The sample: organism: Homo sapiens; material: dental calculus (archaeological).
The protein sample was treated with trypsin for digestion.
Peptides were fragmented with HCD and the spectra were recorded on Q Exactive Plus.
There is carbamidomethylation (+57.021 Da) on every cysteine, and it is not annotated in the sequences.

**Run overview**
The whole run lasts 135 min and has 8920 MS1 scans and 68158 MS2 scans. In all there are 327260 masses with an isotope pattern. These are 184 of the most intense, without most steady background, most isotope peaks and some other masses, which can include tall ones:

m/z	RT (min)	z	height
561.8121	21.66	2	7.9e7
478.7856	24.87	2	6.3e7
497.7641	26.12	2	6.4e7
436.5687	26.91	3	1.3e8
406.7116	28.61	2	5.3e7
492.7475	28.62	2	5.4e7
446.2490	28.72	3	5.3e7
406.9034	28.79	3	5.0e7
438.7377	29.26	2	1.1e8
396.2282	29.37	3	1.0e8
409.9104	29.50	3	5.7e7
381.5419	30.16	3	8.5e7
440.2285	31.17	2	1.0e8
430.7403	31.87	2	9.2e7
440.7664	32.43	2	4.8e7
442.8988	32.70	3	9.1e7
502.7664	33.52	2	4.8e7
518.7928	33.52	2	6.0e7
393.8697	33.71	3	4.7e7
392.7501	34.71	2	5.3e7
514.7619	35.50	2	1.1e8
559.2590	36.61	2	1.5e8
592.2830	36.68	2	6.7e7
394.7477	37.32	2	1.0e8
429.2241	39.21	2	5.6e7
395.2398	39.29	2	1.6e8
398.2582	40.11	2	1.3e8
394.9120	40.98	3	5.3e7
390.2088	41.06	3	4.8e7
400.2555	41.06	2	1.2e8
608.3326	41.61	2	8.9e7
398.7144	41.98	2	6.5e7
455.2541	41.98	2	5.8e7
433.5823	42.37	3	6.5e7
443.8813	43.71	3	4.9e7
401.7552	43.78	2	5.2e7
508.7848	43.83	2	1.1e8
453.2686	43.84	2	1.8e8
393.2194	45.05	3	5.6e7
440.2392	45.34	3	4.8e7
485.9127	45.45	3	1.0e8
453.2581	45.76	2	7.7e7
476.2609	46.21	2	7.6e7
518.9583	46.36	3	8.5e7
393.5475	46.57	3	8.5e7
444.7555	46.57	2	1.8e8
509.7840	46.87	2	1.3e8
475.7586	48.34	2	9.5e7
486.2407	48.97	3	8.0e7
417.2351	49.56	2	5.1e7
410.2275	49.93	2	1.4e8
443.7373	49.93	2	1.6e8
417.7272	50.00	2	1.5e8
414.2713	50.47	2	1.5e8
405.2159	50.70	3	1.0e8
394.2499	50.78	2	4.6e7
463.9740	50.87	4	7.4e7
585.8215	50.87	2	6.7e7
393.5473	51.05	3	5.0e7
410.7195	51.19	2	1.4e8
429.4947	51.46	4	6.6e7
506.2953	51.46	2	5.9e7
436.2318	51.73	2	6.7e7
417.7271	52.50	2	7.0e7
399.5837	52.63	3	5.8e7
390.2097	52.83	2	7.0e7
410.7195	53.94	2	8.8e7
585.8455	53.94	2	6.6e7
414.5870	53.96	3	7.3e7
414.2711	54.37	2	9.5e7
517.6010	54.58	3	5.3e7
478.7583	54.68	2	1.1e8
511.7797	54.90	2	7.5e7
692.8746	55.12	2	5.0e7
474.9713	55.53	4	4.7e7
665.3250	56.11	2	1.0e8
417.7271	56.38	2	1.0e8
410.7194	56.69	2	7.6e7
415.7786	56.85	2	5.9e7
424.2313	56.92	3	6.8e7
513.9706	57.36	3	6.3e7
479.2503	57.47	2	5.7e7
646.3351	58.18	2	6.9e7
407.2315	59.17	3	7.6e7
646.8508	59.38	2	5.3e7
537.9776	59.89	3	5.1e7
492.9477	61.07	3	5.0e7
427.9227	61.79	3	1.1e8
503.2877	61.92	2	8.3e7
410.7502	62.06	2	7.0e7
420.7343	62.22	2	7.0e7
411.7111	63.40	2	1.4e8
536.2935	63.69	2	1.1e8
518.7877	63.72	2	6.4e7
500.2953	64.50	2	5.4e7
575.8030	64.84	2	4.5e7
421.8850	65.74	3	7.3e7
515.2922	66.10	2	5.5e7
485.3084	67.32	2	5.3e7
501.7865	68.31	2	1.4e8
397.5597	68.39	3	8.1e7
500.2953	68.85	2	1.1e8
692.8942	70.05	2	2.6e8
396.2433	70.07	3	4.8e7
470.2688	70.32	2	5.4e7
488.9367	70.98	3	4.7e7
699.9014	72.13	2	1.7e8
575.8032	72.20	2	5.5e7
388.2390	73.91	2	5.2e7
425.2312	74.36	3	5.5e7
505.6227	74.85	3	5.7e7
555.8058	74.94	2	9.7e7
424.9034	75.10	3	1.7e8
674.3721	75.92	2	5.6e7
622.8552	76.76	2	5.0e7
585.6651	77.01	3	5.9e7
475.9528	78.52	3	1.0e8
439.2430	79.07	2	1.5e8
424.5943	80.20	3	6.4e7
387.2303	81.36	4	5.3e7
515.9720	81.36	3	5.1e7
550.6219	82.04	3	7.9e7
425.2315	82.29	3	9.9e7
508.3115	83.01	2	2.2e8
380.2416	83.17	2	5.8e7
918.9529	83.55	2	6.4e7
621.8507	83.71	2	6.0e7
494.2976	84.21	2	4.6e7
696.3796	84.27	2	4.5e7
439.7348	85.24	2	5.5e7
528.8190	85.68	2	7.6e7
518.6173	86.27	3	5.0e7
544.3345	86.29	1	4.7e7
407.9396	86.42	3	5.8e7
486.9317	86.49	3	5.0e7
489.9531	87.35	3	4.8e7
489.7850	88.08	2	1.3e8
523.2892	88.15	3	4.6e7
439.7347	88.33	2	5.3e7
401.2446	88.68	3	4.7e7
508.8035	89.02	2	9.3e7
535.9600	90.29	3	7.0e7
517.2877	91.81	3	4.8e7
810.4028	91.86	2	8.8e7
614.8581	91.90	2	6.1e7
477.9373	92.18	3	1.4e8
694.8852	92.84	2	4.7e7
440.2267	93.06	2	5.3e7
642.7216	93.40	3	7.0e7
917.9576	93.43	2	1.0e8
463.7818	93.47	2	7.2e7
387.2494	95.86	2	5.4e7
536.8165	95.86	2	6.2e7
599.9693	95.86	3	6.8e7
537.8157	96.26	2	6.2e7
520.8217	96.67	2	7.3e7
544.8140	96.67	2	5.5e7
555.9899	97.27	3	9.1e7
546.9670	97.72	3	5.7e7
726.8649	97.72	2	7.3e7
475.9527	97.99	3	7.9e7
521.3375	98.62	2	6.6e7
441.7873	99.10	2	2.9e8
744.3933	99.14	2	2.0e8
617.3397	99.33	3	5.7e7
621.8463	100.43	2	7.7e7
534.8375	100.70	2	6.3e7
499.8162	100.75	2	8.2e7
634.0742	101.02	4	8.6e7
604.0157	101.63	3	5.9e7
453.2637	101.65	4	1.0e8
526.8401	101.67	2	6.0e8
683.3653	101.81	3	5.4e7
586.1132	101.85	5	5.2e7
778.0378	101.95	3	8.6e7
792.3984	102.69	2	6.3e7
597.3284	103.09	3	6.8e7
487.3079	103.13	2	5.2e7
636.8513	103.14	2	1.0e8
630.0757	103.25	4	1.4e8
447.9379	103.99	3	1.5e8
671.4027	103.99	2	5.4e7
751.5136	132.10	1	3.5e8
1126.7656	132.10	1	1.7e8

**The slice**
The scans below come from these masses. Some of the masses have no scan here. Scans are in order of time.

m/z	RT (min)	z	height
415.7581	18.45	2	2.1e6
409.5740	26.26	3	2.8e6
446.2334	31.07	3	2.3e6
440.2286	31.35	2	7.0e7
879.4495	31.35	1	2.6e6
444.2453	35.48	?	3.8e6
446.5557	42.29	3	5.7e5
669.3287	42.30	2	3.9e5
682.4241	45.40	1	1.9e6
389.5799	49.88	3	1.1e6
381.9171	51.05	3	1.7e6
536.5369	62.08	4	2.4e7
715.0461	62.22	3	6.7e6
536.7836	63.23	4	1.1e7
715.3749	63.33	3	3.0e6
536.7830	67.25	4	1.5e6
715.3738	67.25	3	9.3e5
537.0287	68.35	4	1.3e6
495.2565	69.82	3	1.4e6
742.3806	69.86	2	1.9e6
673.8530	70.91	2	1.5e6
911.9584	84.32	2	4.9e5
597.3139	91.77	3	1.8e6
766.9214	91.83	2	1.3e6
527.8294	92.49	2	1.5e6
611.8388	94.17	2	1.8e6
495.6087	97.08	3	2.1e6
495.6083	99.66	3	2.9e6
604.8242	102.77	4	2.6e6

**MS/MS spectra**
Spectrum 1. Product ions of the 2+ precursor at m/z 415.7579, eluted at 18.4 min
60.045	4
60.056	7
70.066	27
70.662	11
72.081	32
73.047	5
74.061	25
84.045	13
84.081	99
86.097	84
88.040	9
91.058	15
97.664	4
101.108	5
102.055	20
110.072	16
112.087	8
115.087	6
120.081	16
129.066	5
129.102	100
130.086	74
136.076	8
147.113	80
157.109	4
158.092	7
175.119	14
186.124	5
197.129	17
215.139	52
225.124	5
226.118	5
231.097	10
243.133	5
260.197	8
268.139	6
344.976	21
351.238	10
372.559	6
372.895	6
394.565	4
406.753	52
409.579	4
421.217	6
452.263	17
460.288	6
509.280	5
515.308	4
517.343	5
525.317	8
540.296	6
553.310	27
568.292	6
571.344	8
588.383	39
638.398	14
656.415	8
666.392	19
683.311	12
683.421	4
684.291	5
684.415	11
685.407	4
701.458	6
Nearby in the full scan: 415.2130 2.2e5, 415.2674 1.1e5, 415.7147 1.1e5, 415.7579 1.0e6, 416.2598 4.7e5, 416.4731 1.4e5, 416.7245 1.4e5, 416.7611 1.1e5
Peak annotations: none
Sequence: unassigned

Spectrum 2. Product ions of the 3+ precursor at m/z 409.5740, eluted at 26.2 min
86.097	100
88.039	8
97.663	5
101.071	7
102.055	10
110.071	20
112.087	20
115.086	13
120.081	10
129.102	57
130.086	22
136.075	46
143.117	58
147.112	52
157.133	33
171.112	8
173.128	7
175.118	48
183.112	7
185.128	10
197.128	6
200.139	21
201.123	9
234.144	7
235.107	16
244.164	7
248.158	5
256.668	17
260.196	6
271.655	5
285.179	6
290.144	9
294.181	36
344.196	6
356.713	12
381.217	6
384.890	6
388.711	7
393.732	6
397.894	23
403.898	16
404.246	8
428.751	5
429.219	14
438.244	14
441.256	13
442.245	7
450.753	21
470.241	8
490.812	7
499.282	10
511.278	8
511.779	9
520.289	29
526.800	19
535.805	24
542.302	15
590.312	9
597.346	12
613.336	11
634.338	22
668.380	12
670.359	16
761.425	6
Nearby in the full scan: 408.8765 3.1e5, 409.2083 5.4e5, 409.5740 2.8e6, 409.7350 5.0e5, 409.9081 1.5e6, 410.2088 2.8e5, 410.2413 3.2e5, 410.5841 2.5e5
Peak annotations: [(86.097, "imm(L/I)"), (143.117, "a(2)"), (175.118, "y(1)"), (520.289, "y(9)-NH3++"), (450.753, "y(8)++"), (112.087, "imm(R-NH3)"), (526.800, "b(10)++"), (670.359, "y(6)-NH3"), (403.898, "prec-NH3+++"), (542.302, "y(4)-NH3"), (429.219, "y(3)-NH3"), (441.256, "b(4)"), (668.380, "b(7)"), (597.346, "b(6)"), (613.336, "y(5)-NH3"), (290.144, "y(2)"), (171.112, "b(2)"), (88.039, "imm(D)"), (442.245, "y(8)-NH3++"), (344.196, "y(6)++"), (393.732, "y(7)++"), (271.655, "y(4)-NH3++")]
Sequence: GIRNVGALRDR - very high, 99%

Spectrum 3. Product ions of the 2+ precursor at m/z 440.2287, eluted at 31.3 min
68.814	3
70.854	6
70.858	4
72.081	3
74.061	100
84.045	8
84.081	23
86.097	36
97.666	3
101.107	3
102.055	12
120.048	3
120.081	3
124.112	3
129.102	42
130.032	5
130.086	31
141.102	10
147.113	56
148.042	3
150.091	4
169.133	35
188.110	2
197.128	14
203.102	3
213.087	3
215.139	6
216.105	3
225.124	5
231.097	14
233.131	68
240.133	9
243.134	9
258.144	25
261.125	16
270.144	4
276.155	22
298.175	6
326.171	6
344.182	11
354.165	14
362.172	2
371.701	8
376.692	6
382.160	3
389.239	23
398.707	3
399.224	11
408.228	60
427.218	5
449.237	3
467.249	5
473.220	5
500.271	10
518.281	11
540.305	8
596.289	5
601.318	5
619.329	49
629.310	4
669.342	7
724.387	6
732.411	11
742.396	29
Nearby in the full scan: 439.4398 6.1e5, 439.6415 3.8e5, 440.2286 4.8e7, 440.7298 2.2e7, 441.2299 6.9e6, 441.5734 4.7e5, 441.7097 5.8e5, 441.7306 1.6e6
Peak annotations: [(74.061, "imm(T)"), (233.131, "a(2)"), (408.228, "prec-CH4SO++"), (147.113, "y(1)"), (619.329, "y(5)"), (129.102, "y(1)-H2O"), (86.097, "imm(L/I)"), (130.086, "y(1)-NH3"), (258.144, "y(2)-H2O"), (84.081, "imm(K-NH3)"), (389.239, "y(3)"), (276.155, "y(2)"), (261.125, "b(2)"), (231.097, "TE internal"), (197.128, "b(2)-CH4SO"), (102.055, "imm(E)"), (518.281, "y(4)"), (732.411, "y(6)"), (344.182, "LTE internal"), (500.271, "y(4)-H2O"), (243.134, "EL internal"), (84.045, "imm(E-H2O)"), (540.305, "b(5)-CH4SO"), (669.342, "b(6)-CH4SO"), (326.171, "LTE-H2O internal"), (215.139, "LT internal"), (298.175, "b(3)-CH4SO"), (601.318, "y(5)-H2O"), (427.218, "b(4)-CH4SO"), (225.124, "EL-H2O internal"), (473.220, "TELE internal"), (101.107, "imm(K)"), (203.102, "TE-CO internal"), (120.048, "a(1)"), (213.087, "TE-H2O internal"), (362.172, "b(3)")]
Sequence: M(ox)LTELEK - high, 90%

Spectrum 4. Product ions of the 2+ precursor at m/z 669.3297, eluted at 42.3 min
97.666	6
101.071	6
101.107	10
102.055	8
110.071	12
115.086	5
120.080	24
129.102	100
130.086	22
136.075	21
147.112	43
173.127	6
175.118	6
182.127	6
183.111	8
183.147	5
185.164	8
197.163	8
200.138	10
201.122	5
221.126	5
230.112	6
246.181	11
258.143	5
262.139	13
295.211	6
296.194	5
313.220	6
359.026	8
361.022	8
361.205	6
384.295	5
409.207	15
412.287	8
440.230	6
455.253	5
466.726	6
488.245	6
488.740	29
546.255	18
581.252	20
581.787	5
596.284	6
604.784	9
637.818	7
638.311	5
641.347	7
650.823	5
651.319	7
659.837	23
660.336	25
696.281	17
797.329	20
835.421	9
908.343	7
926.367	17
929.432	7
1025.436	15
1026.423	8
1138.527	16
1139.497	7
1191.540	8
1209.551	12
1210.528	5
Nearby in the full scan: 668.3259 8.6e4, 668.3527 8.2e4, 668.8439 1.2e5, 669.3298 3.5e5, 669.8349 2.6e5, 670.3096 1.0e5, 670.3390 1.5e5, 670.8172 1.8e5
Peak annotations: [(129.102, "y(1)-H2O"), (147.112, "y(1)"), (660.336, "prec-H2O++"), (120.080, "imm(F)"), (130.086, "y(1)-NH3"), (797.329, "y(7)"), (581.252, "y(5)"), (696.281, "y(6)"), (926.367, "y(8)"), (1138.527, "y(10)"), (409.207, "y(3)"), (1025.436, "y(9)"), (262.139, "y(2)"), (1209.551, "y(11)"), (200.138, "b(2)"), (101.107, "a(1)"), (1191.540, "b(11)"), (183.111, "b(2)-NH3"), (102.055, "imm(E)"), (412.287, "b(4)"), (908.343, "y(8)-H2O"), (313.220, "b(3)"), (182.127, "b(2)-H2O"), (596.284, "b(11)++"), (295.211, "b(3)-H2O"), (384.295, "a(4)"), (296.194, "b(3)-NH3")]
Sequence: KALVETDGDFDK - very high, 99%

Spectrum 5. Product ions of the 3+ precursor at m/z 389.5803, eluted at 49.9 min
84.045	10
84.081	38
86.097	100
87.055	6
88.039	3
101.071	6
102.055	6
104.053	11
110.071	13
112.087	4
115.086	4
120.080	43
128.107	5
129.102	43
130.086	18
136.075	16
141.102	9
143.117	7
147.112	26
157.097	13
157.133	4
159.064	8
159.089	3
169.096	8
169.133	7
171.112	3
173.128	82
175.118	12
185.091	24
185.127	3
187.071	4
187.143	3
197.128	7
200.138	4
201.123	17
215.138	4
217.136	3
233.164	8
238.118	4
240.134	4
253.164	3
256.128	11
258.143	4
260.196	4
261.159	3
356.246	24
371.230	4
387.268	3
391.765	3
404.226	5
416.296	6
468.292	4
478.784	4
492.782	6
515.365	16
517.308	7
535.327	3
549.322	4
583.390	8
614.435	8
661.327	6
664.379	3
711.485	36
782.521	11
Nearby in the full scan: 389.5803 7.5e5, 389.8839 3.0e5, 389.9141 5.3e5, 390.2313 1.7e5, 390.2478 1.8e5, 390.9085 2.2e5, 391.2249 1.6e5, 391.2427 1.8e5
Peak annotations: [(86.097, "imm(L/I)"), (173.128, "a(2)"), (129.102, "y(1)-H2O"), (84.081, "imm(K-NH3)"), (711.485, "y(6)"), (147.112, "y(1)"), (356.246, "y(6)++"), (185.091, "SP internal"), (130.086, "y(1)-NH3"), (201.123, "b(2)"), (515.365, "y(4)"), (157.097, "SP-CO internal"), (782.521, "y(7)"), (256.128, "SPA internal"), (141.102, "PA-CO internal"), (169.096, "PA internal"), (614.435, "y(5)"), (169.133, "PV-CO internal"), (197.128, "PV internal"), (416.296, "y(3)"), (238.118, "SPA-H2O internal"), (112.087, "imm(R-NH3)"), (200.138, "y(3)-NH3++"), (391.765, "y(7)++")]
Sequence: SISPAPVVIRK - very high, 98%

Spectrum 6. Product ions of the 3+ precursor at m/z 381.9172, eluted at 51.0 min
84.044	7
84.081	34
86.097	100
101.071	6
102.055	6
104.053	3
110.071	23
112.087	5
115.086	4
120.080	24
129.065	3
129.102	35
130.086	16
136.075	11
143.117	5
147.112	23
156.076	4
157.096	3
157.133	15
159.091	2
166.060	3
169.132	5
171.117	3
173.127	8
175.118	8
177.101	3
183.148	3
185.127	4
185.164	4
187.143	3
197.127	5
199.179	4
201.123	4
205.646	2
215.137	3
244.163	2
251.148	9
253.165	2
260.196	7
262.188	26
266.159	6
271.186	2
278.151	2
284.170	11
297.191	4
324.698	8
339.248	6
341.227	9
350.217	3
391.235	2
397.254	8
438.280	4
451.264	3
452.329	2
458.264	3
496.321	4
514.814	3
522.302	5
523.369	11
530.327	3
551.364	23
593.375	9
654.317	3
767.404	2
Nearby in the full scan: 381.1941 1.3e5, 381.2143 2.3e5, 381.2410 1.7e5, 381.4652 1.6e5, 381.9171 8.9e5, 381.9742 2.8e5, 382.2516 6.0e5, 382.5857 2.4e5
Peak annotations: [(86.097, "imm(L/I)"), (129.102, "y(1)-H2O"), (84.081, "imm(K-NH3)"), (147.112, "y(1)"), (551.364, "b(5)"), (110.071, "imm(H)"), (130.086, "y(1)-NH3"), (157.133, "a(2)"), (284.170, "y(2)"), (523.369, "a(5)"), (341.227, "b(3)"), (251.148, "LH internal"), (593.375, "y(5)"), (397.254, "y(3)"), (266.159, "y(2)-H2O"), (197.127, "PV internal"), (169.132, "PV-CO internal"), (112.087, "imm(R-NH3)"), (496.321, "y(4)"), (297.191, "y(5)++"), (185.127, "b(2)"), (438.280, "b(4)"), (350.217, "VLH internal"), (171.117, "b(3)++")]
Sequence: ALRPLPVLHK - very high, 99%

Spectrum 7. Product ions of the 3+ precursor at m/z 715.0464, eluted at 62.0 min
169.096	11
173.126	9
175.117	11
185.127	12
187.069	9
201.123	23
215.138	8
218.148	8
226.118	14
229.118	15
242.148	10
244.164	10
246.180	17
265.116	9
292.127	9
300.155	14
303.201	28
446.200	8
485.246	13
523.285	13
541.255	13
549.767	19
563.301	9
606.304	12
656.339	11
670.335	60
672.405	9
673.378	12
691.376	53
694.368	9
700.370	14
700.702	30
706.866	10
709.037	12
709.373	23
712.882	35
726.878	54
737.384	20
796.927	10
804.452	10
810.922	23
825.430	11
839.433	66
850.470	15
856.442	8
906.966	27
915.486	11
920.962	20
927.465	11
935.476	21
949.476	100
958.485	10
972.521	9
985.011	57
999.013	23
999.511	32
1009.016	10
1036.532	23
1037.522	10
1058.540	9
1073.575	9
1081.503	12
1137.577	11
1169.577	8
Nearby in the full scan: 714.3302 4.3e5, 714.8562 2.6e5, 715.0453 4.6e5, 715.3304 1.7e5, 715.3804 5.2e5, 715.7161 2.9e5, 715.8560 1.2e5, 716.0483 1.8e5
Peak annotations: [(949.476, "b(18)++"), (839.433, "b(16)++"), (670.335, "b(12)++"), (726.878, "b(13)++"), (691.376, "y(7)"), (999.511, "b(19)++ iso1"), (303.201, "y(3)"), (810.922, "b(15)++"), (709.373, "prec-NH3+++"), (999.013, "b(19)++"), (920.962, "b(17)++"), (549.767, "b(10)++"), (246.180, "y(2)"), (226.118, "PAG internal"), (485.246, "b(9)++"), (523.285, "y(5)"), (541.255, "b(10)-NH3++"), (606.304, "b(11)++"), (709.037, "prec-H2O+++"), (1081.503, "b(10)-NH3"), (915.486, "y(9)-NH3"), (169.096, "PA internal"), (242.148, "IQ internal"), (804.452, "y(8)"), (292.127, "AGY internal"), (187.069, "GE internal"), (446.200, "PAGYG internal")]
Sequence: TGRNPRTGEEIQIPAGYGVK - very high, 99%

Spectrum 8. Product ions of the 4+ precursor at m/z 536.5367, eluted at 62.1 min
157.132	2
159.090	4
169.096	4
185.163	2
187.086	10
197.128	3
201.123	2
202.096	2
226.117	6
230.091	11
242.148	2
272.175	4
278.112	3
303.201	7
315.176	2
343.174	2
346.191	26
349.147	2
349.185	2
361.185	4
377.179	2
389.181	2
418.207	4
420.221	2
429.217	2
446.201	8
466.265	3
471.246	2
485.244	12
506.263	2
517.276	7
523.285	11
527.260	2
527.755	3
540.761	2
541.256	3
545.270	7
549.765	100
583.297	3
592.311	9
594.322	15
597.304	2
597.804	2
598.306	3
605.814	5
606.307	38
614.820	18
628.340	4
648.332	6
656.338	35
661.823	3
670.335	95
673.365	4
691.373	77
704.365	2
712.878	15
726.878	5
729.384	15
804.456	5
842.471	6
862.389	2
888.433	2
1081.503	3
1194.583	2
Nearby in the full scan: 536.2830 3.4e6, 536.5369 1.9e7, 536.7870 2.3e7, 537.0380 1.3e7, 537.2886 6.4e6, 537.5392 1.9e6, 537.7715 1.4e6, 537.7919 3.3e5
Same neutral mass as scan 7, in a different charge state and at about the same time. The peaks in common include scan 7's b(10)++, b(11)++, b(12)++, b(13)++, y(3), y(5), y(7) and y(8).
Peak annotations: [(549.765, "b(10)++"), (670.335, "b(12)++"), (691.373, "y(7)"), (606.307, "b(11)++"), (346.191, "y(7)++"), (594.322, "y(6)"), (485.244, "b(9)++"), (523.285, "y(5)"), (446.201, "PAGYG internal"), (517.276, "b(14)+++"), (545.270, "PAGYGV internal"), (303.201, "y(3)"), (226.117, "PAG internal"), (804.456, "y(8)"), (726.878, "b(13)++"), (169.096, "PA internal"), (1081.503, "b(10)-NH3"), (466.265, "y(4)"), (661.823, "b(12)-NH3++"), (541.256, "b(10)-NH3++"), (278.112, "GYG internal"), (389.181, "PAGY internal"), (597.804, "b(11)-H2O++ iso1"), (377.179, "GYGV internal"), (1194.583, "b(11)-NH3"), (349.147, "AGYG internal"), (429.217, "b(4)"), (597.304, "b(11)-H2O++"), (315.176, "b(3)"), (540.761, "b(10)-H2O++"), (242.148, "IQ internal"), (506.263, "y(5)-NH3")]
Sequence: TGRNPRTGEEIQIPAGYGVK - very high, 99%

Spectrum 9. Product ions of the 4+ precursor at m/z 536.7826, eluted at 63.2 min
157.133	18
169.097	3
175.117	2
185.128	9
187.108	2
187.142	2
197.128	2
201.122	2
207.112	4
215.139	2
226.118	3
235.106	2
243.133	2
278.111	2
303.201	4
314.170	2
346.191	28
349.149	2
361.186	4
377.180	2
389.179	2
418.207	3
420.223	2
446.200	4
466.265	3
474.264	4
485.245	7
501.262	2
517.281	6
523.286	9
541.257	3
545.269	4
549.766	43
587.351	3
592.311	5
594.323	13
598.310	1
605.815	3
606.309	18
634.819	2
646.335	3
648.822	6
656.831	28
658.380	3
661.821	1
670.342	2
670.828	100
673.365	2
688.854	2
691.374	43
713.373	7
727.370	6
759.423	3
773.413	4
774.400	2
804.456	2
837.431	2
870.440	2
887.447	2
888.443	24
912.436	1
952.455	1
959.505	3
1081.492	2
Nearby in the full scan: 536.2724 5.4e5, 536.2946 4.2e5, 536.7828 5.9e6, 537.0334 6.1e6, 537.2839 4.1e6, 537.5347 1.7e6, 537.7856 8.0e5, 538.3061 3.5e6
Against scan 8, the neutral mass is about 0.98 Da heavier. Shared peaks include that scan's b(11)++, y(3), y(4), y(5), y(6), y(7), y(7)++ and y(8). Moved by the same mass, divided by the ion's charge: that scan's b(12)++ to 670.828, b(13)++ to 727.370.
Peak annotations: [(670.828, "b(12)++"), (691.374, "y(7)"), (549.766, "b(10)++"), (346.191, "y(7)++"), (606.309, "b(11)++"), (594.323, "y(6)"), (523.286, "y(5)"), (485.245, "b(9)++"), (727.370, "b(13)++"), (545.269, "PAGYGV internal"), (303.201, "y(3)"), (446.200, "PAGYG internal"), (226.118, "PAG internal"), (169.097, "PA internal"), (541.257, "b(10)-NH3++"), (466.265, "y(4)"), (804.456, "y(8)"), (215.139, "EI-CO internal"), (1081.492, "b(10)-NH3"), (278.111, "GYG internal"), (243.133, "EI internal"), (389.179, "PAGY internal"), (349.149, "AGYG internal"), (377.180, "GYGV internal"), (661.821, "b(12)-H2O++"), (952.455, "b(9)-NH3")]
Sequence: TGRNPRTGEEIQ(deam)IPAGYGVK - high, 90%

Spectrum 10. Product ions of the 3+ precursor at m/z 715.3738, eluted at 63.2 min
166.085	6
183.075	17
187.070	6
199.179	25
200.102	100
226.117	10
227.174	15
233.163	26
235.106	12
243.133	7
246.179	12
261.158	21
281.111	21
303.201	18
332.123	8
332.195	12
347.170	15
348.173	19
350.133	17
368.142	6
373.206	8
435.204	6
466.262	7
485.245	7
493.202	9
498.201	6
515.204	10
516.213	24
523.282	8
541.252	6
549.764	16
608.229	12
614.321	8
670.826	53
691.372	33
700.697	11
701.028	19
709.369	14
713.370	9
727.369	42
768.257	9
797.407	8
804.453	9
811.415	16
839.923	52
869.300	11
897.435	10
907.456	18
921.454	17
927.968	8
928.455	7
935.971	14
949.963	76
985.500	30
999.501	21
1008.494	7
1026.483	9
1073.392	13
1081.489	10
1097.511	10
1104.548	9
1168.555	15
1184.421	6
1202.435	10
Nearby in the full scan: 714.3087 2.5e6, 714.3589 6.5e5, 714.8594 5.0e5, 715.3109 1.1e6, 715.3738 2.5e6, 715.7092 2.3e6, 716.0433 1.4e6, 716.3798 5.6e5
Same neutral mass as scan 9, at another charge and at about the same time. Recurring here: that scan's b(10)++, b(12)++, b(13)++, y(3), y(4), y(5), y(7) and y(8).
Peak annotations: [(949.963, "b(18)++"), (670.826, "b(12)++"), (839.923, "b(16)++"), (727.369, "b(13)++"), (691.372, "y(7)"), (999.501, "b(19)++"), (303.201, "y(3)"), (921.454, "b(17)++"), (549.764, "b(10)++"), (811.415, "b(15)++"), (709.369, "prec-H2O+++"), (246.179, "y(2)"), (1081.489, "b(10)-NH3"), (226.117, "PAG internal"), (804.453, "y(8)"), (523.282, "y(5)"), (466.262, "y(4)"), (485.245, "b(9)++"), (541.252, "b(10)-NH3++")]
Sequence: TGRNPRTGEEIQ(deam)IPAGYGVK - high, 90%

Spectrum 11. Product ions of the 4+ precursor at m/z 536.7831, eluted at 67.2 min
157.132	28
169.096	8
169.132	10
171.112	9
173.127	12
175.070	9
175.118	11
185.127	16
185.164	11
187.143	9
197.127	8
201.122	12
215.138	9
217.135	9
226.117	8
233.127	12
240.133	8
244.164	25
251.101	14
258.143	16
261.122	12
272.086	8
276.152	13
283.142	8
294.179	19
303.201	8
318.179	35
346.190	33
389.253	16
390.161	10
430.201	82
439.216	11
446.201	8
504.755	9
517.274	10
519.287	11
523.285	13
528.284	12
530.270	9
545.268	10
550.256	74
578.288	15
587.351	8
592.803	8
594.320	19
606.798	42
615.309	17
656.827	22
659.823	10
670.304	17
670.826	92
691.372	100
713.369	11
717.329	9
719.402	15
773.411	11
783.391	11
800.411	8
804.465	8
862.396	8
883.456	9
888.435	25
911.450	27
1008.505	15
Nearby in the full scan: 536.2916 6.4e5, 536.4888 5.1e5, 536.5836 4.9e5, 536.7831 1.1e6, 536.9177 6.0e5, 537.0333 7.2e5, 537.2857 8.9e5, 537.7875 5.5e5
Same precursor as scan 9, but 4 min later. A modification may sit on another residue here, which would move the fragments between the two sites. Recurring here: that scan's b(12)++, y(3), y(5), y(6), y(7) and y(7)++.
Peak annotations: [(691.372, "y(7)"), (670.826, "b(12)++"), (430.201, "b(4)"), (550.256, "b(10)++"), (606.798, "b(11)++"), (346.190, "y(7)++"), (594.320, "y(6)"), (523.285, "y(5)"), (545.268, "PAGYGV internal"), (446.201, "PAGYG internal"), (169.096, "PA internal"), (303.201, "y(3)"), (226.117, "PAG internal")]
Sequence: TGRN(deam)PRTGEEIQIPAGYGVK - high, 85%

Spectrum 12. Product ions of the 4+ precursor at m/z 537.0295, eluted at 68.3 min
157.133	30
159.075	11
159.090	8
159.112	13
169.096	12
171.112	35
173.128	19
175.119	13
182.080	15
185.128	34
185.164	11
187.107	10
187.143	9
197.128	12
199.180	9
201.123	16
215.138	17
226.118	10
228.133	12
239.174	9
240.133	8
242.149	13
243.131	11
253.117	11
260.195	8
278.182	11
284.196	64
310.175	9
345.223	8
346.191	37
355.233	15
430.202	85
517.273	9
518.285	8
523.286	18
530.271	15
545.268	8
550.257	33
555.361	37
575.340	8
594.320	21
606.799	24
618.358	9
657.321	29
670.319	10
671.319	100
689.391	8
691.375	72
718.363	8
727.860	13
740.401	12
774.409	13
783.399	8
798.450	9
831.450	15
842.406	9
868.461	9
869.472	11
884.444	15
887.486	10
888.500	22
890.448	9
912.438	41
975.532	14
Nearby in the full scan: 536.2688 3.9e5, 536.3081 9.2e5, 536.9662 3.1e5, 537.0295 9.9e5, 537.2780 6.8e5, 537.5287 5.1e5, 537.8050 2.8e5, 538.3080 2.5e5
Compared with scan 11, the neutral mass is about 0.99 Da heavier. Shared peaks include that scan's b(4), b(10)++, b(11)++, y(5), y(6), y(7) and y(7)++. Shifted by that mass, divided by the ion's charge: scan 11's b(12)++ to 671.319.
Peak annotations: [(671.319, "b(12)++"), (430.202, "b(4)"), (691.375, "y(7)"), (346.191, "y(7)++"), (550.257, "b(10)++"), (606.799, "b(11)++"), (594.320, "y(6)"), (523.286, "y(5)"), (727.860, "b(13)++"), (159.075, "b(2)"), (226.118, "PAG internal"), (545.268, "PAGYGV internal")]
Sequence: TGRN(deam)PRTGEEIQ(deam)IPAGYGVK - high, 90%

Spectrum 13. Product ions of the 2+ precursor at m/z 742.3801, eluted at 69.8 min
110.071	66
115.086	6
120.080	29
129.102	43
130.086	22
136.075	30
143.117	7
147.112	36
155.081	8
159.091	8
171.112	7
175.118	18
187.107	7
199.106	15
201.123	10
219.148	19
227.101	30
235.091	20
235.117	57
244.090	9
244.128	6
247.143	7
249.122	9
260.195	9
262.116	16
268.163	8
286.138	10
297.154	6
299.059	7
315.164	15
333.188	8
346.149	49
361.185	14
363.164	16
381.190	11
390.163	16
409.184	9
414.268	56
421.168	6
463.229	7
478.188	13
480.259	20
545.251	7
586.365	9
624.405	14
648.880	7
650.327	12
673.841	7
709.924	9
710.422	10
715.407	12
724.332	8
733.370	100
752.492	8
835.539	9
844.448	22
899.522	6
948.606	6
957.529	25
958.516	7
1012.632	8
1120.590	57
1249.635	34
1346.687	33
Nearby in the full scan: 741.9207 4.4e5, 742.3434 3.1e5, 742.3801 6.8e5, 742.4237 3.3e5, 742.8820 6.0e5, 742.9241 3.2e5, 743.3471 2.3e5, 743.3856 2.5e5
Peak annotations: [(733.370, "prec-H2O++"), (110.071, "imm(H)"), (235.117, "b(2)"), (1120.590, "y(9)"), (346.149, "b(3)-H2O"), (1249.635, "y(10)"), (1346.687, "y(11)"), (227.101, "PE internal"), (136.075, "imm(Y)"), (957.529, "y(8)"), (844.448, "y(7)"), (175.118, "y(1)"), (390.163, "PEY internal"), (199.106, "PE-CO internal"), (715.407, "y(6)"), (586.365, "y(5)"), (244.090, "EN internal"), (673.841, "y(11)++")]
Sequence: HPEYIEENILAR - very high, 99%

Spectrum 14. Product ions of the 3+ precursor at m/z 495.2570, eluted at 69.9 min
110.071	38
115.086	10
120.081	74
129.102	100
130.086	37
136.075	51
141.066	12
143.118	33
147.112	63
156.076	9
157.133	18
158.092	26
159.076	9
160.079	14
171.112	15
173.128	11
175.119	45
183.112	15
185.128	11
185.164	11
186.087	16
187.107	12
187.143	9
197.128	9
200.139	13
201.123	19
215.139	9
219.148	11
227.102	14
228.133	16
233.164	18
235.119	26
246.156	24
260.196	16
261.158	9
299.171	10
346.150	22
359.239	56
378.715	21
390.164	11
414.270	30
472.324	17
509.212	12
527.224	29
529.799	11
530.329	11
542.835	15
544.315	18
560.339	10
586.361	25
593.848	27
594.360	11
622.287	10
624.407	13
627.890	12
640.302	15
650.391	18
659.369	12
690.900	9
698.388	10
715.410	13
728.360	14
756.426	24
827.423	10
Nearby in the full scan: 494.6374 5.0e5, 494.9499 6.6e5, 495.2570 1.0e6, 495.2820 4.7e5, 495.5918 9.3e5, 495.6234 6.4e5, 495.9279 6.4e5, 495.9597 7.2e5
Same neutral mass as scan 13, at another charge and at about the same time. The peaks in common include that scan's b(2), y(1), y(5) and y(6).
Peak annotations: [(359.239, "y(3)"), (136.075, "imm(Y)"), (175.119, "y(1)"), (110.071, "imm(H)"), (527.224, "b(4)"), (158.092, "y(1)-NH3"), (235.119, "b(2)"), (586.361, "y(5)"), (246.156, "y(2)"), (346.150, "b(3)-H2O"), (472.324, "y(4)"), (640.302, "b(5)"), (715.410, "y(6)"), (509.212, "b(4)-H2O"), (390.164, "PEY internal"), (827.423, "y(7)-NH3"), (698.388, "y(6)-NH3")]
Sequence: HPEYIEENILAR - very high, 99%

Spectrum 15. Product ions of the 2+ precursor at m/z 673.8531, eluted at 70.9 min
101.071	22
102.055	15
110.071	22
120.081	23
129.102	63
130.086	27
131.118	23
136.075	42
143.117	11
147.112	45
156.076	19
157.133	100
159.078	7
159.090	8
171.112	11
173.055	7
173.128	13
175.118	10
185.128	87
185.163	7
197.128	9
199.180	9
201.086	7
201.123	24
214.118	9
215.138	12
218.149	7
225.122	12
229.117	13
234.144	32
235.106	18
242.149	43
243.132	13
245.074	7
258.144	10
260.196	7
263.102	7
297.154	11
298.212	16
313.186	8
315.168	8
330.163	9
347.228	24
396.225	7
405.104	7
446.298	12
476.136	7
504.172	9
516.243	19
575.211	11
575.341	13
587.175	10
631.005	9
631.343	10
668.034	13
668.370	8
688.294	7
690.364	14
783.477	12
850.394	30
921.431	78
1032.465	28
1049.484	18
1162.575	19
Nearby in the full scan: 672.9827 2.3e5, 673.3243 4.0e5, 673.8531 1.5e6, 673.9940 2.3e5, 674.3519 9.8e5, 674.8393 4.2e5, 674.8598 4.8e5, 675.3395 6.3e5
Peak annotations: [(157.133, "a(2)"), (185.128, "b(2)"), (921.431, "y(8)"), (129.102, "y(1)-H2O"), (147.112, "y(1)"), (242.149, "LQ internal"), (234.144, "y(2)"), (850.394, "y(7)"), (1032.465, "y(9)-NH3"), (130.086, "y(1)-NH3"), (201.123, "LS internal"), (347.228, "y(3)"), (101.071, "imm(Q)"), (1162.575, "y(10)"), (516.243, "y(9)-H2O++"), (1049.484, "y(9)"), (298.212, "b(3)"), (102.055, "imm(E)"), (690.364, "y(6)"), (575.341, "y(5)"), (229.117, "EV internal"), (173.128, "LS-CO internal"), (446.298, "y(4)"), (504.172, "CDEV internal"), (313.186, "LQA internal"), (405.104, "CDE internal"), (245.074, "DE internal")]
Sequence: AILQACDEVLSK - very high, 99%

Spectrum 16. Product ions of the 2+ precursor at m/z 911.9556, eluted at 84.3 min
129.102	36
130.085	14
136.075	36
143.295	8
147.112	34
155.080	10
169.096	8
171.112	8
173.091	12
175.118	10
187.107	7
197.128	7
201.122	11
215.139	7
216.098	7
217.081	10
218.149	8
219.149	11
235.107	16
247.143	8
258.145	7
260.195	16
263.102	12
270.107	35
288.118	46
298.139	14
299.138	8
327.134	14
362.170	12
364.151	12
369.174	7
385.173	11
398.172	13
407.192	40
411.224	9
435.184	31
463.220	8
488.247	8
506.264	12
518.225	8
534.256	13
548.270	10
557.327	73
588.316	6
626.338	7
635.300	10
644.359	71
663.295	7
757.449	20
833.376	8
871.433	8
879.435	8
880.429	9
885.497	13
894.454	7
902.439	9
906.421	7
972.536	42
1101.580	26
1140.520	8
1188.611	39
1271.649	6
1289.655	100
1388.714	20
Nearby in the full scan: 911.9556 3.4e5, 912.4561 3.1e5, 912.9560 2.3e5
Peak annotations: [(1289.655, "y(12)"), (557.327, "y(5)"), (644.359, "y(6)"), (288.118, "b(3)"), (972.536, "y(9)"), (407.192, "a(4)"), (1188.611, "y(11)"), (129.102, "y(1)-H2O"), (270.107, "b(3)-H2O"), (147.112, "y(1)"), (435.184, "b(4)"), (1101.580, "y(10)"), (1388.714, "y(13)"), (757.449, "y(7)"), (235.107, "DF-CO internal"), (260.195, "y(2)"), (298.139, "PAE internal"), (130.085, "y(1)-NH3"), (534.256, "b(5)"), (885.497, "y(8)"), (263.102, "DF internal"), (362.170, "DFV internal"), (364.151, "TDF internal"), (173.091, "b(2)"), (385.173, "SPAE internal"), (219.149, "FV-CO internal"), (201.122, "VT internal"), (217.081, "TD internal"), (635.300, "b(6)"), (155.080, "b(2)-H2O"), (411.224, "PAEI internal"), (169.096, "PA internal"), (247.143, "FV internal"), (833.376, "b(8)-H2O"), (463.220, "TDFV internal"), (216.098, "SQ internal"), (1271.649, "y(12)-H2O")]
Sequence: ATDFVTSESQISPAEIK - very high, 99%

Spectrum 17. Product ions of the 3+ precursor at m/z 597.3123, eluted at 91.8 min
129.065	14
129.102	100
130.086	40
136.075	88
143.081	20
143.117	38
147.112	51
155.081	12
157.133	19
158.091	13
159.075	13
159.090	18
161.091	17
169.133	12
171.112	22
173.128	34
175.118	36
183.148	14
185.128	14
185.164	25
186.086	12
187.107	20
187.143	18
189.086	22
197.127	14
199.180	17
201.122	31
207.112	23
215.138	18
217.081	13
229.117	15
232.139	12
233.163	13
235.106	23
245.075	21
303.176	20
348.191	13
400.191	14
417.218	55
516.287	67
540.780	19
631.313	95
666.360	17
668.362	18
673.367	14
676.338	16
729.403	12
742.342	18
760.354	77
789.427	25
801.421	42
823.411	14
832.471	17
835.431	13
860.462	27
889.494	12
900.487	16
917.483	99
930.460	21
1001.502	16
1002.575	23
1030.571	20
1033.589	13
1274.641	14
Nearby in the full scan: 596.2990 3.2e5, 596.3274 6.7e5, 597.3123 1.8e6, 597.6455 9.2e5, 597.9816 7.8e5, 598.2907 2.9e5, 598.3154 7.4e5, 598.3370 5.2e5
Peak annotations: [(917.483, "b(9)"), (631.313, "y(6)"), (760.354, "y(7)"), (516.287, "y(5)"), (417.218, "y(4)"), (801.421, "y(15)++"), (143.117, "GL-CO internal"), (175.118, "y(1)"), (173.128, "SL-CO internal"), (201.122, "SL internal"), (860.462, "b(8)"), (789.427, "b(7)"), (1002.575, "a(10)"), (189.086, "b(2)"), (171.112, "GL internal"), (930.460, "y(9)"), (245.075, "ED internal"), (1030.571, "b(10)"), (303.176, "y(3)"), (157.133, "LA-CO internal"), (742.342, "y(7)-H2O"), (832.471, "a(8)"), (161.091, "a(2)"), (676.338, "b(6)"), (1001.502, "y(10)"), (185.128, "LA internal"), (400.191, "y(4)-NH3"), (129.065, "AG internal"), (1274.641, "b(12)"), (158.091, "y(1)-NH3"), (217.081, "ED-CO internal"), (186.086, "NA internal"), (889.494, "a(9)"), (232.139, "y(2)")]
Sequence: STSLRMLAGLEDVNAGR - very high, 99%

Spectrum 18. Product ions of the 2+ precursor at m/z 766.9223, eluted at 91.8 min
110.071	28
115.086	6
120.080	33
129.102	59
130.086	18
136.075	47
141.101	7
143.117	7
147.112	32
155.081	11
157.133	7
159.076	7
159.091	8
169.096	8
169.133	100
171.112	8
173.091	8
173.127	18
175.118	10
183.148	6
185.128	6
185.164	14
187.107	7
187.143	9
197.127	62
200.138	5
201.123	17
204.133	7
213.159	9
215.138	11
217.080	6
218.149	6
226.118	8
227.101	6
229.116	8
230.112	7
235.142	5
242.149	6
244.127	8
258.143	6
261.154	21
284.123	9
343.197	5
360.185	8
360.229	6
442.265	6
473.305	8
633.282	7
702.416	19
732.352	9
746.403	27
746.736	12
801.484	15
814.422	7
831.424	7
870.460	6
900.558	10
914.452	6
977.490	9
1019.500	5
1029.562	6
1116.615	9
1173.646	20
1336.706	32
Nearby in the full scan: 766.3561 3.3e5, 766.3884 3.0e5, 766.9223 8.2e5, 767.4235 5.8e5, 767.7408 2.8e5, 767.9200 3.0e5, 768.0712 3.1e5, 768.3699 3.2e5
Peak annotations: [(169.133, "a(2)"), (197.127, "b(2)"), (129.102, "y(1)-H2O"), (136.075, "imm(Y)"), (147.112, "y(1)"), (1336.706, "y(12)"), (261.154, "y(2)"), (1173.646, "y(11)"), (702.416, "y(6)"), (130.086, "y(1)-NH3"), (173.127, "VT-CO internal"), (201.123, "VT internal"), (801.484, "y(7)"), (185.164, "LV-CO internal"), (900.558, "y(8)"), (213.159, "LV internal"), (732.352, "b(7)"), (1116.615, "y(10)"), (244.127, "y(2)-NH3"), (229.116, "EV internal"), (473.305, "y(4)"), (360.185, "b(3)"), (831.424, "b(8)"), (633.282, "b(6)"), (230.112, "TQ internal"), (360.229, "y(3)"), (442.265, "y(8)-NH3++"), (914.452, "b(9)-H2O"), (242.149, "QL internal"), (217.080, "SE internal"), (343.197, "y(3)-NH3")]
Sequence: PVYGSEVVTQLVNK - very high, 99%

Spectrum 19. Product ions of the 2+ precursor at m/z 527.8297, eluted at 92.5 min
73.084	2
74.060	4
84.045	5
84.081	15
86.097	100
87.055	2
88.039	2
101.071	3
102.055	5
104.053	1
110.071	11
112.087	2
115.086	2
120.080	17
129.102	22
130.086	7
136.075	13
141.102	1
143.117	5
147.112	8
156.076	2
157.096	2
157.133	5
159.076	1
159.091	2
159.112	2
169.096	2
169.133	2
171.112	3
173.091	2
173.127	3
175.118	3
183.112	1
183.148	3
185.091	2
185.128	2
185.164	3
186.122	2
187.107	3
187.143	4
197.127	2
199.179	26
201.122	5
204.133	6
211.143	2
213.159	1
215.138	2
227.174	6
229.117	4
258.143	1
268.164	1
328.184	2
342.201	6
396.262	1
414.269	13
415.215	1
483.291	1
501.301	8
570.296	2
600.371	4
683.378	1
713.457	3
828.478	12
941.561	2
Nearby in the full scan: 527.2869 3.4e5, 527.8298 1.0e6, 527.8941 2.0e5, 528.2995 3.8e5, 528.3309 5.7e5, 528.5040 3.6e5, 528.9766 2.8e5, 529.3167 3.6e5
Peak annotations: [(86.097, "imm(L/I)"), (199.179, "a(2)"), (129.102, "y(1)-H2O"), (84.081, "imm(K-NH3)"), (414.269, "y(4)"), (828.478, "y(8)"), (147.112, "y(1)"), (501.301, "y(5)"), (130.086, "y(1)-NH3"), (204.133, "y(2)"), (227.174, "b(2)"), (342.201, "b(3)"), (201.122, "ID-CO internal"), (143.117, "IG-CO internal"), (600.371, "y(6)"), (229.117, "ID internal"), (183.148, "PI-CO internal"), (185.164, "LV-CO internal"), (187.107, "y(2)-NH3"), (713.457, "y(7)"), (171.112, "IG internal"), (211.143, "PI internal"), (88.039, "imm(D)"), (186.122, "y(2)-H2O"), (157.096, "SP-CO internal"), (941.561, "y(9)"), (328.184, "DLV internal"), (185.091, "SP internal"), (483.291, "y(5)-H2O"), (213.159, "LV internal"), (415.215, "DLVS internal"), (268.164, "PIG internal")]
Sequence: IIDLVSPIGK - very high, 99%

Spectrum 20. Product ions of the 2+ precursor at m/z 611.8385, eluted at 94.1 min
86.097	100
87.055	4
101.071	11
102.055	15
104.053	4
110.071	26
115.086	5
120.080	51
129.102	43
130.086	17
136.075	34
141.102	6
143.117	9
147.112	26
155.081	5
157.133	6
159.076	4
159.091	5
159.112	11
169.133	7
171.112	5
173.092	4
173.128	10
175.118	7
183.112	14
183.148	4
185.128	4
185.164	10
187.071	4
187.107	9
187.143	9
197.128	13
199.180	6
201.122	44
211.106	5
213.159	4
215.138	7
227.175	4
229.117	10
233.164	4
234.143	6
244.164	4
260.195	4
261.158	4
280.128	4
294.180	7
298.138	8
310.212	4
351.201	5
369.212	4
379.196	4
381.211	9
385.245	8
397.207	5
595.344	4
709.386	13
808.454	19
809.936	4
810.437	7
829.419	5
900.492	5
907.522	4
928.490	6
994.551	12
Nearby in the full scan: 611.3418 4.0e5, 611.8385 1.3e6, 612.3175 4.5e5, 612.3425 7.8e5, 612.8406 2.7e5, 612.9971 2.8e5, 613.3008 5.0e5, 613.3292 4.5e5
Peak annotations: [(86.097, "imm(L/I)"), (120.080, "imm(F)"), (201.122, "a(2)"), (129.102, "y(1)-H2O"), (147.112, "y(1)"), (808.454, "y(7)"), (130.086, "y(1)-NH3"), (102.055, "a(1)"), (709.386, "y(6)"), (197.128, "TL-H2O internal"), (994.551, "y(9)"), (159.112, "VS-CO internal"), (229.117, "b(2)"), (187.143, "TL-CO internal"), (187.107, "VS internal"), (381.211, "y(3)"), (298.138, "b(3)-H2O"), (385.245, "VSVV internal"), (215.138, "TL internal"), (234.143, "y(2)"), (211.106, "b(2)-H2O"), (397.207, "b(4)-H2O"), (595.344, "y(5)"), (907.522, "y(8)"), (233.164, "LF-CO internal"), (87.055, "imm(N)"), (261.158, "LF internal")]
Sequence: EVSVVNTLFSK - very high, 99%

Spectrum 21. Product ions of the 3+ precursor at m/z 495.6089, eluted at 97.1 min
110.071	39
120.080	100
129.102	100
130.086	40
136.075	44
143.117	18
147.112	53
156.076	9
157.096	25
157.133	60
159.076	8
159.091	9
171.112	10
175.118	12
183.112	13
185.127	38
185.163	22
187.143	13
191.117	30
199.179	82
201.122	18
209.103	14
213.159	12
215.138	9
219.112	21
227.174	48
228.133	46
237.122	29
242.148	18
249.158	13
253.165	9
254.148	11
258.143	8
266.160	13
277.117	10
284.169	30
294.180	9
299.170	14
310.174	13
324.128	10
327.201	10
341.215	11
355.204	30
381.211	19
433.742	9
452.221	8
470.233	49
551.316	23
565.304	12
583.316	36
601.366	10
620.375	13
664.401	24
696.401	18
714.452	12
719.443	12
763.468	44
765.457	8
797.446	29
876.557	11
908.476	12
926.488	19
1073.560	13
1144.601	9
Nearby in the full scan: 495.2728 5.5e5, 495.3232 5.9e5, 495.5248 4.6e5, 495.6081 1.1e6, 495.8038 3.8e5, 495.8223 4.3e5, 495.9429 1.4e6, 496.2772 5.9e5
Peak annotations: [(129.102, "y(1)-H2O"), (120.080, "imm(F)"), (199.179, "LL-CO internal"), (157.133, "a(2)"), (147.112, "y(1)"), (470.233, "y(4)"), (227.174, "LL internal"), (228.133, "AGV internal"), (130.086, "y(1)-NH3"), (110.071, "imm(H)"), (185.127, "b(2)"), (583.316, "y(5)"), (355.204, "y(3)"), (284.169, "y(2)"), (191.117, "AF-CO internal"), (797.446, "y(7)"), (157.096, "GV internal"), (219.112, "AF internal"), (926.488, "y(8)"), (696.401, "y(6)"), (143.117, "VA-CO internal"), (242.148, "b(3)"), (209.103, "AH internal"), (299.170, "AGVA internal"), (187.143, "TL-CO internal"), (266.160, "y(2)-H2O"), (1073.560, "y(9)"), (908.476, "y(8)-H2O"), (565.304, "y(5)-H2O"), (341.215, "b(4)"), (277.117, "FE internal"), (171.112, "VA internal"), (324.128, "DAH internal"), (215.138, "TL internal"), (1144.601, "y(10)"), (452.221, "y(4)-H2O")]
Sequence: IAGVAFETLLDAHK - very high, 99%

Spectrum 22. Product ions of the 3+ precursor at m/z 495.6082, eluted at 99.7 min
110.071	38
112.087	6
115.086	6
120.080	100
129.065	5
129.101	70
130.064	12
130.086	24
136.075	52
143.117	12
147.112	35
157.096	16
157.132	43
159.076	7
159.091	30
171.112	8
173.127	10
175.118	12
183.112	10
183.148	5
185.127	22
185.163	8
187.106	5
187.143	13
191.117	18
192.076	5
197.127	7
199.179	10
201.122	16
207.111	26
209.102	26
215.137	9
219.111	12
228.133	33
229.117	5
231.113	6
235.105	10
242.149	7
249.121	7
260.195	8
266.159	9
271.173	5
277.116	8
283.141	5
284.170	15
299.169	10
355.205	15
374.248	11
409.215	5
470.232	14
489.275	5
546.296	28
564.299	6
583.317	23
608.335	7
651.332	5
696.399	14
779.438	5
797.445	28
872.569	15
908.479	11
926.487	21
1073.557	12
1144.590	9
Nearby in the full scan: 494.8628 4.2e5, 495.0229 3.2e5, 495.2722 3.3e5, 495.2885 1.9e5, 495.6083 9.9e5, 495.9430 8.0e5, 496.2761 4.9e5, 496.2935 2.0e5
Same precursor as scan 21, but 3 min later. Shared peaks include scan 21's y(3), y(4), y(5), y(6), y(7), y(8), y(9) and y(10).
Peak annotations: [(120.080, "imm(F)"), (129.101, "y(1)-H2O"), (157.132, "a(2)"), (110.071, "imm(H)"), (147.112, "y(1)"), (228.133, "AGV internal"), (797.445, "y(7)"), (209.102, "AH internal"), (130.086, "y(1)-NH3"), (583.317, "y(5)"), (185.127, "b(2)"), (926.487, "y(8)"), (191.117, "AF-CO internal"), (157.096, "GV internal"), (201.122, "LD-CO internal"), (355.205, "y(3)"), (284.170, "y(2)"), (470.232, "y(4)"), (696.399, "y(6)"), (187.143, "TL-CO internal"), (1073.557, "y(9)"), (219.111, "AF internal"), (143.117, "VA-CO internal"), (908.479, "y(8)-H2O"), (299.169, "AGVA internal"), (215.137, "TL internal"), (1144.590, "y(10)"), (266.159, "y(2)-H2O"), (171.112, "VA internal"), (277.116, "FE internal"), (242.149, "b(3)"), (197.127, "TL-H2O internal"), (249.121, "FE-CO internal"), (229.117, "LD internal"), (779.438, "y(7)-H2O"), (129.065, "AG internal")]
Sequence: IAGVAFETLLDAHK - very high, 99%

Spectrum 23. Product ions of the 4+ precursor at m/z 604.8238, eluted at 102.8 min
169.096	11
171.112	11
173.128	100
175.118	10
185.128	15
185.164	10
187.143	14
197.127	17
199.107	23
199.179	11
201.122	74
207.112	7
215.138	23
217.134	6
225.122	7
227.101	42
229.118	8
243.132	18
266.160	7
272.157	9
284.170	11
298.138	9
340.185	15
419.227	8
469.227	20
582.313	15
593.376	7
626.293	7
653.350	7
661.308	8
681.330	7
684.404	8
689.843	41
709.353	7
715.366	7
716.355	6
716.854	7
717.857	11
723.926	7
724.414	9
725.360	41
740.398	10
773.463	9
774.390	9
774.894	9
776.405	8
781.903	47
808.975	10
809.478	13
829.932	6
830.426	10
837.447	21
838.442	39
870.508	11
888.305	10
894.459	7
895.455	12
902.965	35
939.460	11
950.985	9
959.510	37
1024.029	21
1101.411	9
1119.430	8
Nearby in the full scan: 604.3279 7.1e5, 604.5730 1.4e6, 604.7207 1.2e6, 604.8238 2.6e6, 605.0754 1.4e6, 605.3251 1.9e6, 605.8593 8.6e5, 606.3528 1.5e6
Peak annotations: [(173.128, "a(2)"), (201.122, "b(2)"), (781.903, "y(13)++"), (227.101, "PE internal"), (689.843, "y(11)++"), (725.360, "y(12)++"), (838.442, "y(14)++"), (959.510, "y(16)++"), (902.965, "y(15)++"), (215.138, "EL-CO internal"), (199.107, "PE-CO internal"), (1024.029, "y(17)++"), (469.227, "PELE internal"), (243.132, "EL internal"), (582.313, "PELEI internal"), (185.128, "LA internal"), (340.185, "PEL internal"), (169.096, "AP internal"), (939.460, "y(7)"), (830.426, "y(14)-NH3++ iso1"), (272.157, "b(3)"), (950.985, "y(16)-NH3++"), (298.138, "APE internal"), (776.405, "y(6)"), (715.366, "y(18)+++"), (894.459, "y(15)-NH3++"), (716.854, "y(12)-NH3++"), (225.122, "EL-H2O internal"), (681.330, "y(11)-NH3++"), (829.932, "y(14)-NH3++"), (716.355, "y(12)-H2O++")]
Sequence: SLAPELEIIAPARDYAWTRDK at M+1 - very high, 99%

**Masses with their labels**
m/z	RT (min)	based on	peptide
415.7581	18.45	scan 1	unknown
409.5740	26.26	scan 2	GIRNVGALRDR
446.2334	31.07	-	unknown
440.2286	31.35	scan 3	M(ox)LTELEK
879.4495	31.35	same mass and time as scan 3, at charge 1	M(ox)LTELEK
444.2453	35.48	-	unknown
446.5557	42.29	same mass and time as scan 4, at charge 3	KALVETDGDFDK
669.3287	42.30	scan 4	KALVETDGDFDK
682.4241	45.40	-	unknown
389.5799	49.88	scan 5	SISPAPVVIRK
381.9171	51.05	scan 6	ALRPLPVLHK
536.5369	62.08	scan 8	TGRNPRTGEEIQIPAGYGVK
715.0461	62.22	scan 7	TGRNPRTGEEIQIPAGYGVK
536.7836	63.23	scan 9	TGRNPRTGEEIQ(deam)IPAGYGVK
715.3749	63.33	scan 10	TGRNPRTGEEIQ(deam)IPAGYGVK
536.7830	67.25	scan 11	TGRN(deam)PRTGEEIQIPAGYGVK
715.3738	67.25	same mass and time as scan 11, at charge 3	TGRN(deam)PRTGEEIQIPAGYGVK
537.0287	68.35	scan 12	TGRN(deam)PRTGEEIQ(deam)IPAGYGVK
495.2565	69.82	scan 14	HPEYIEENILAR
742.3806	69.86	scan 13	HPEYIEENILAR
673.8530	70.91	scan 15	AILQACDEVLSK
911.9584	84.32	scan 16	ATDFVTSESQISPAEIK
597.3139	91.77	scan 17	STSLRMLAGLEDVNAGR
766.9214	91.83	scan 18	PVYGSEVVTQLVNK
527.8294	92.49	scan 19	IIDLVSPIGK
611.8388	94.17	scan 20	EVSVVNTLFSK
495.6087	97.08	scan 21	IAGVAFETLLDAHK
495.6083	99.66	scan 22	IAGVAFETLLDAHK
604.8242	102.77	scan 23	SLAPELEIIAPARDYAWTRDK at M+1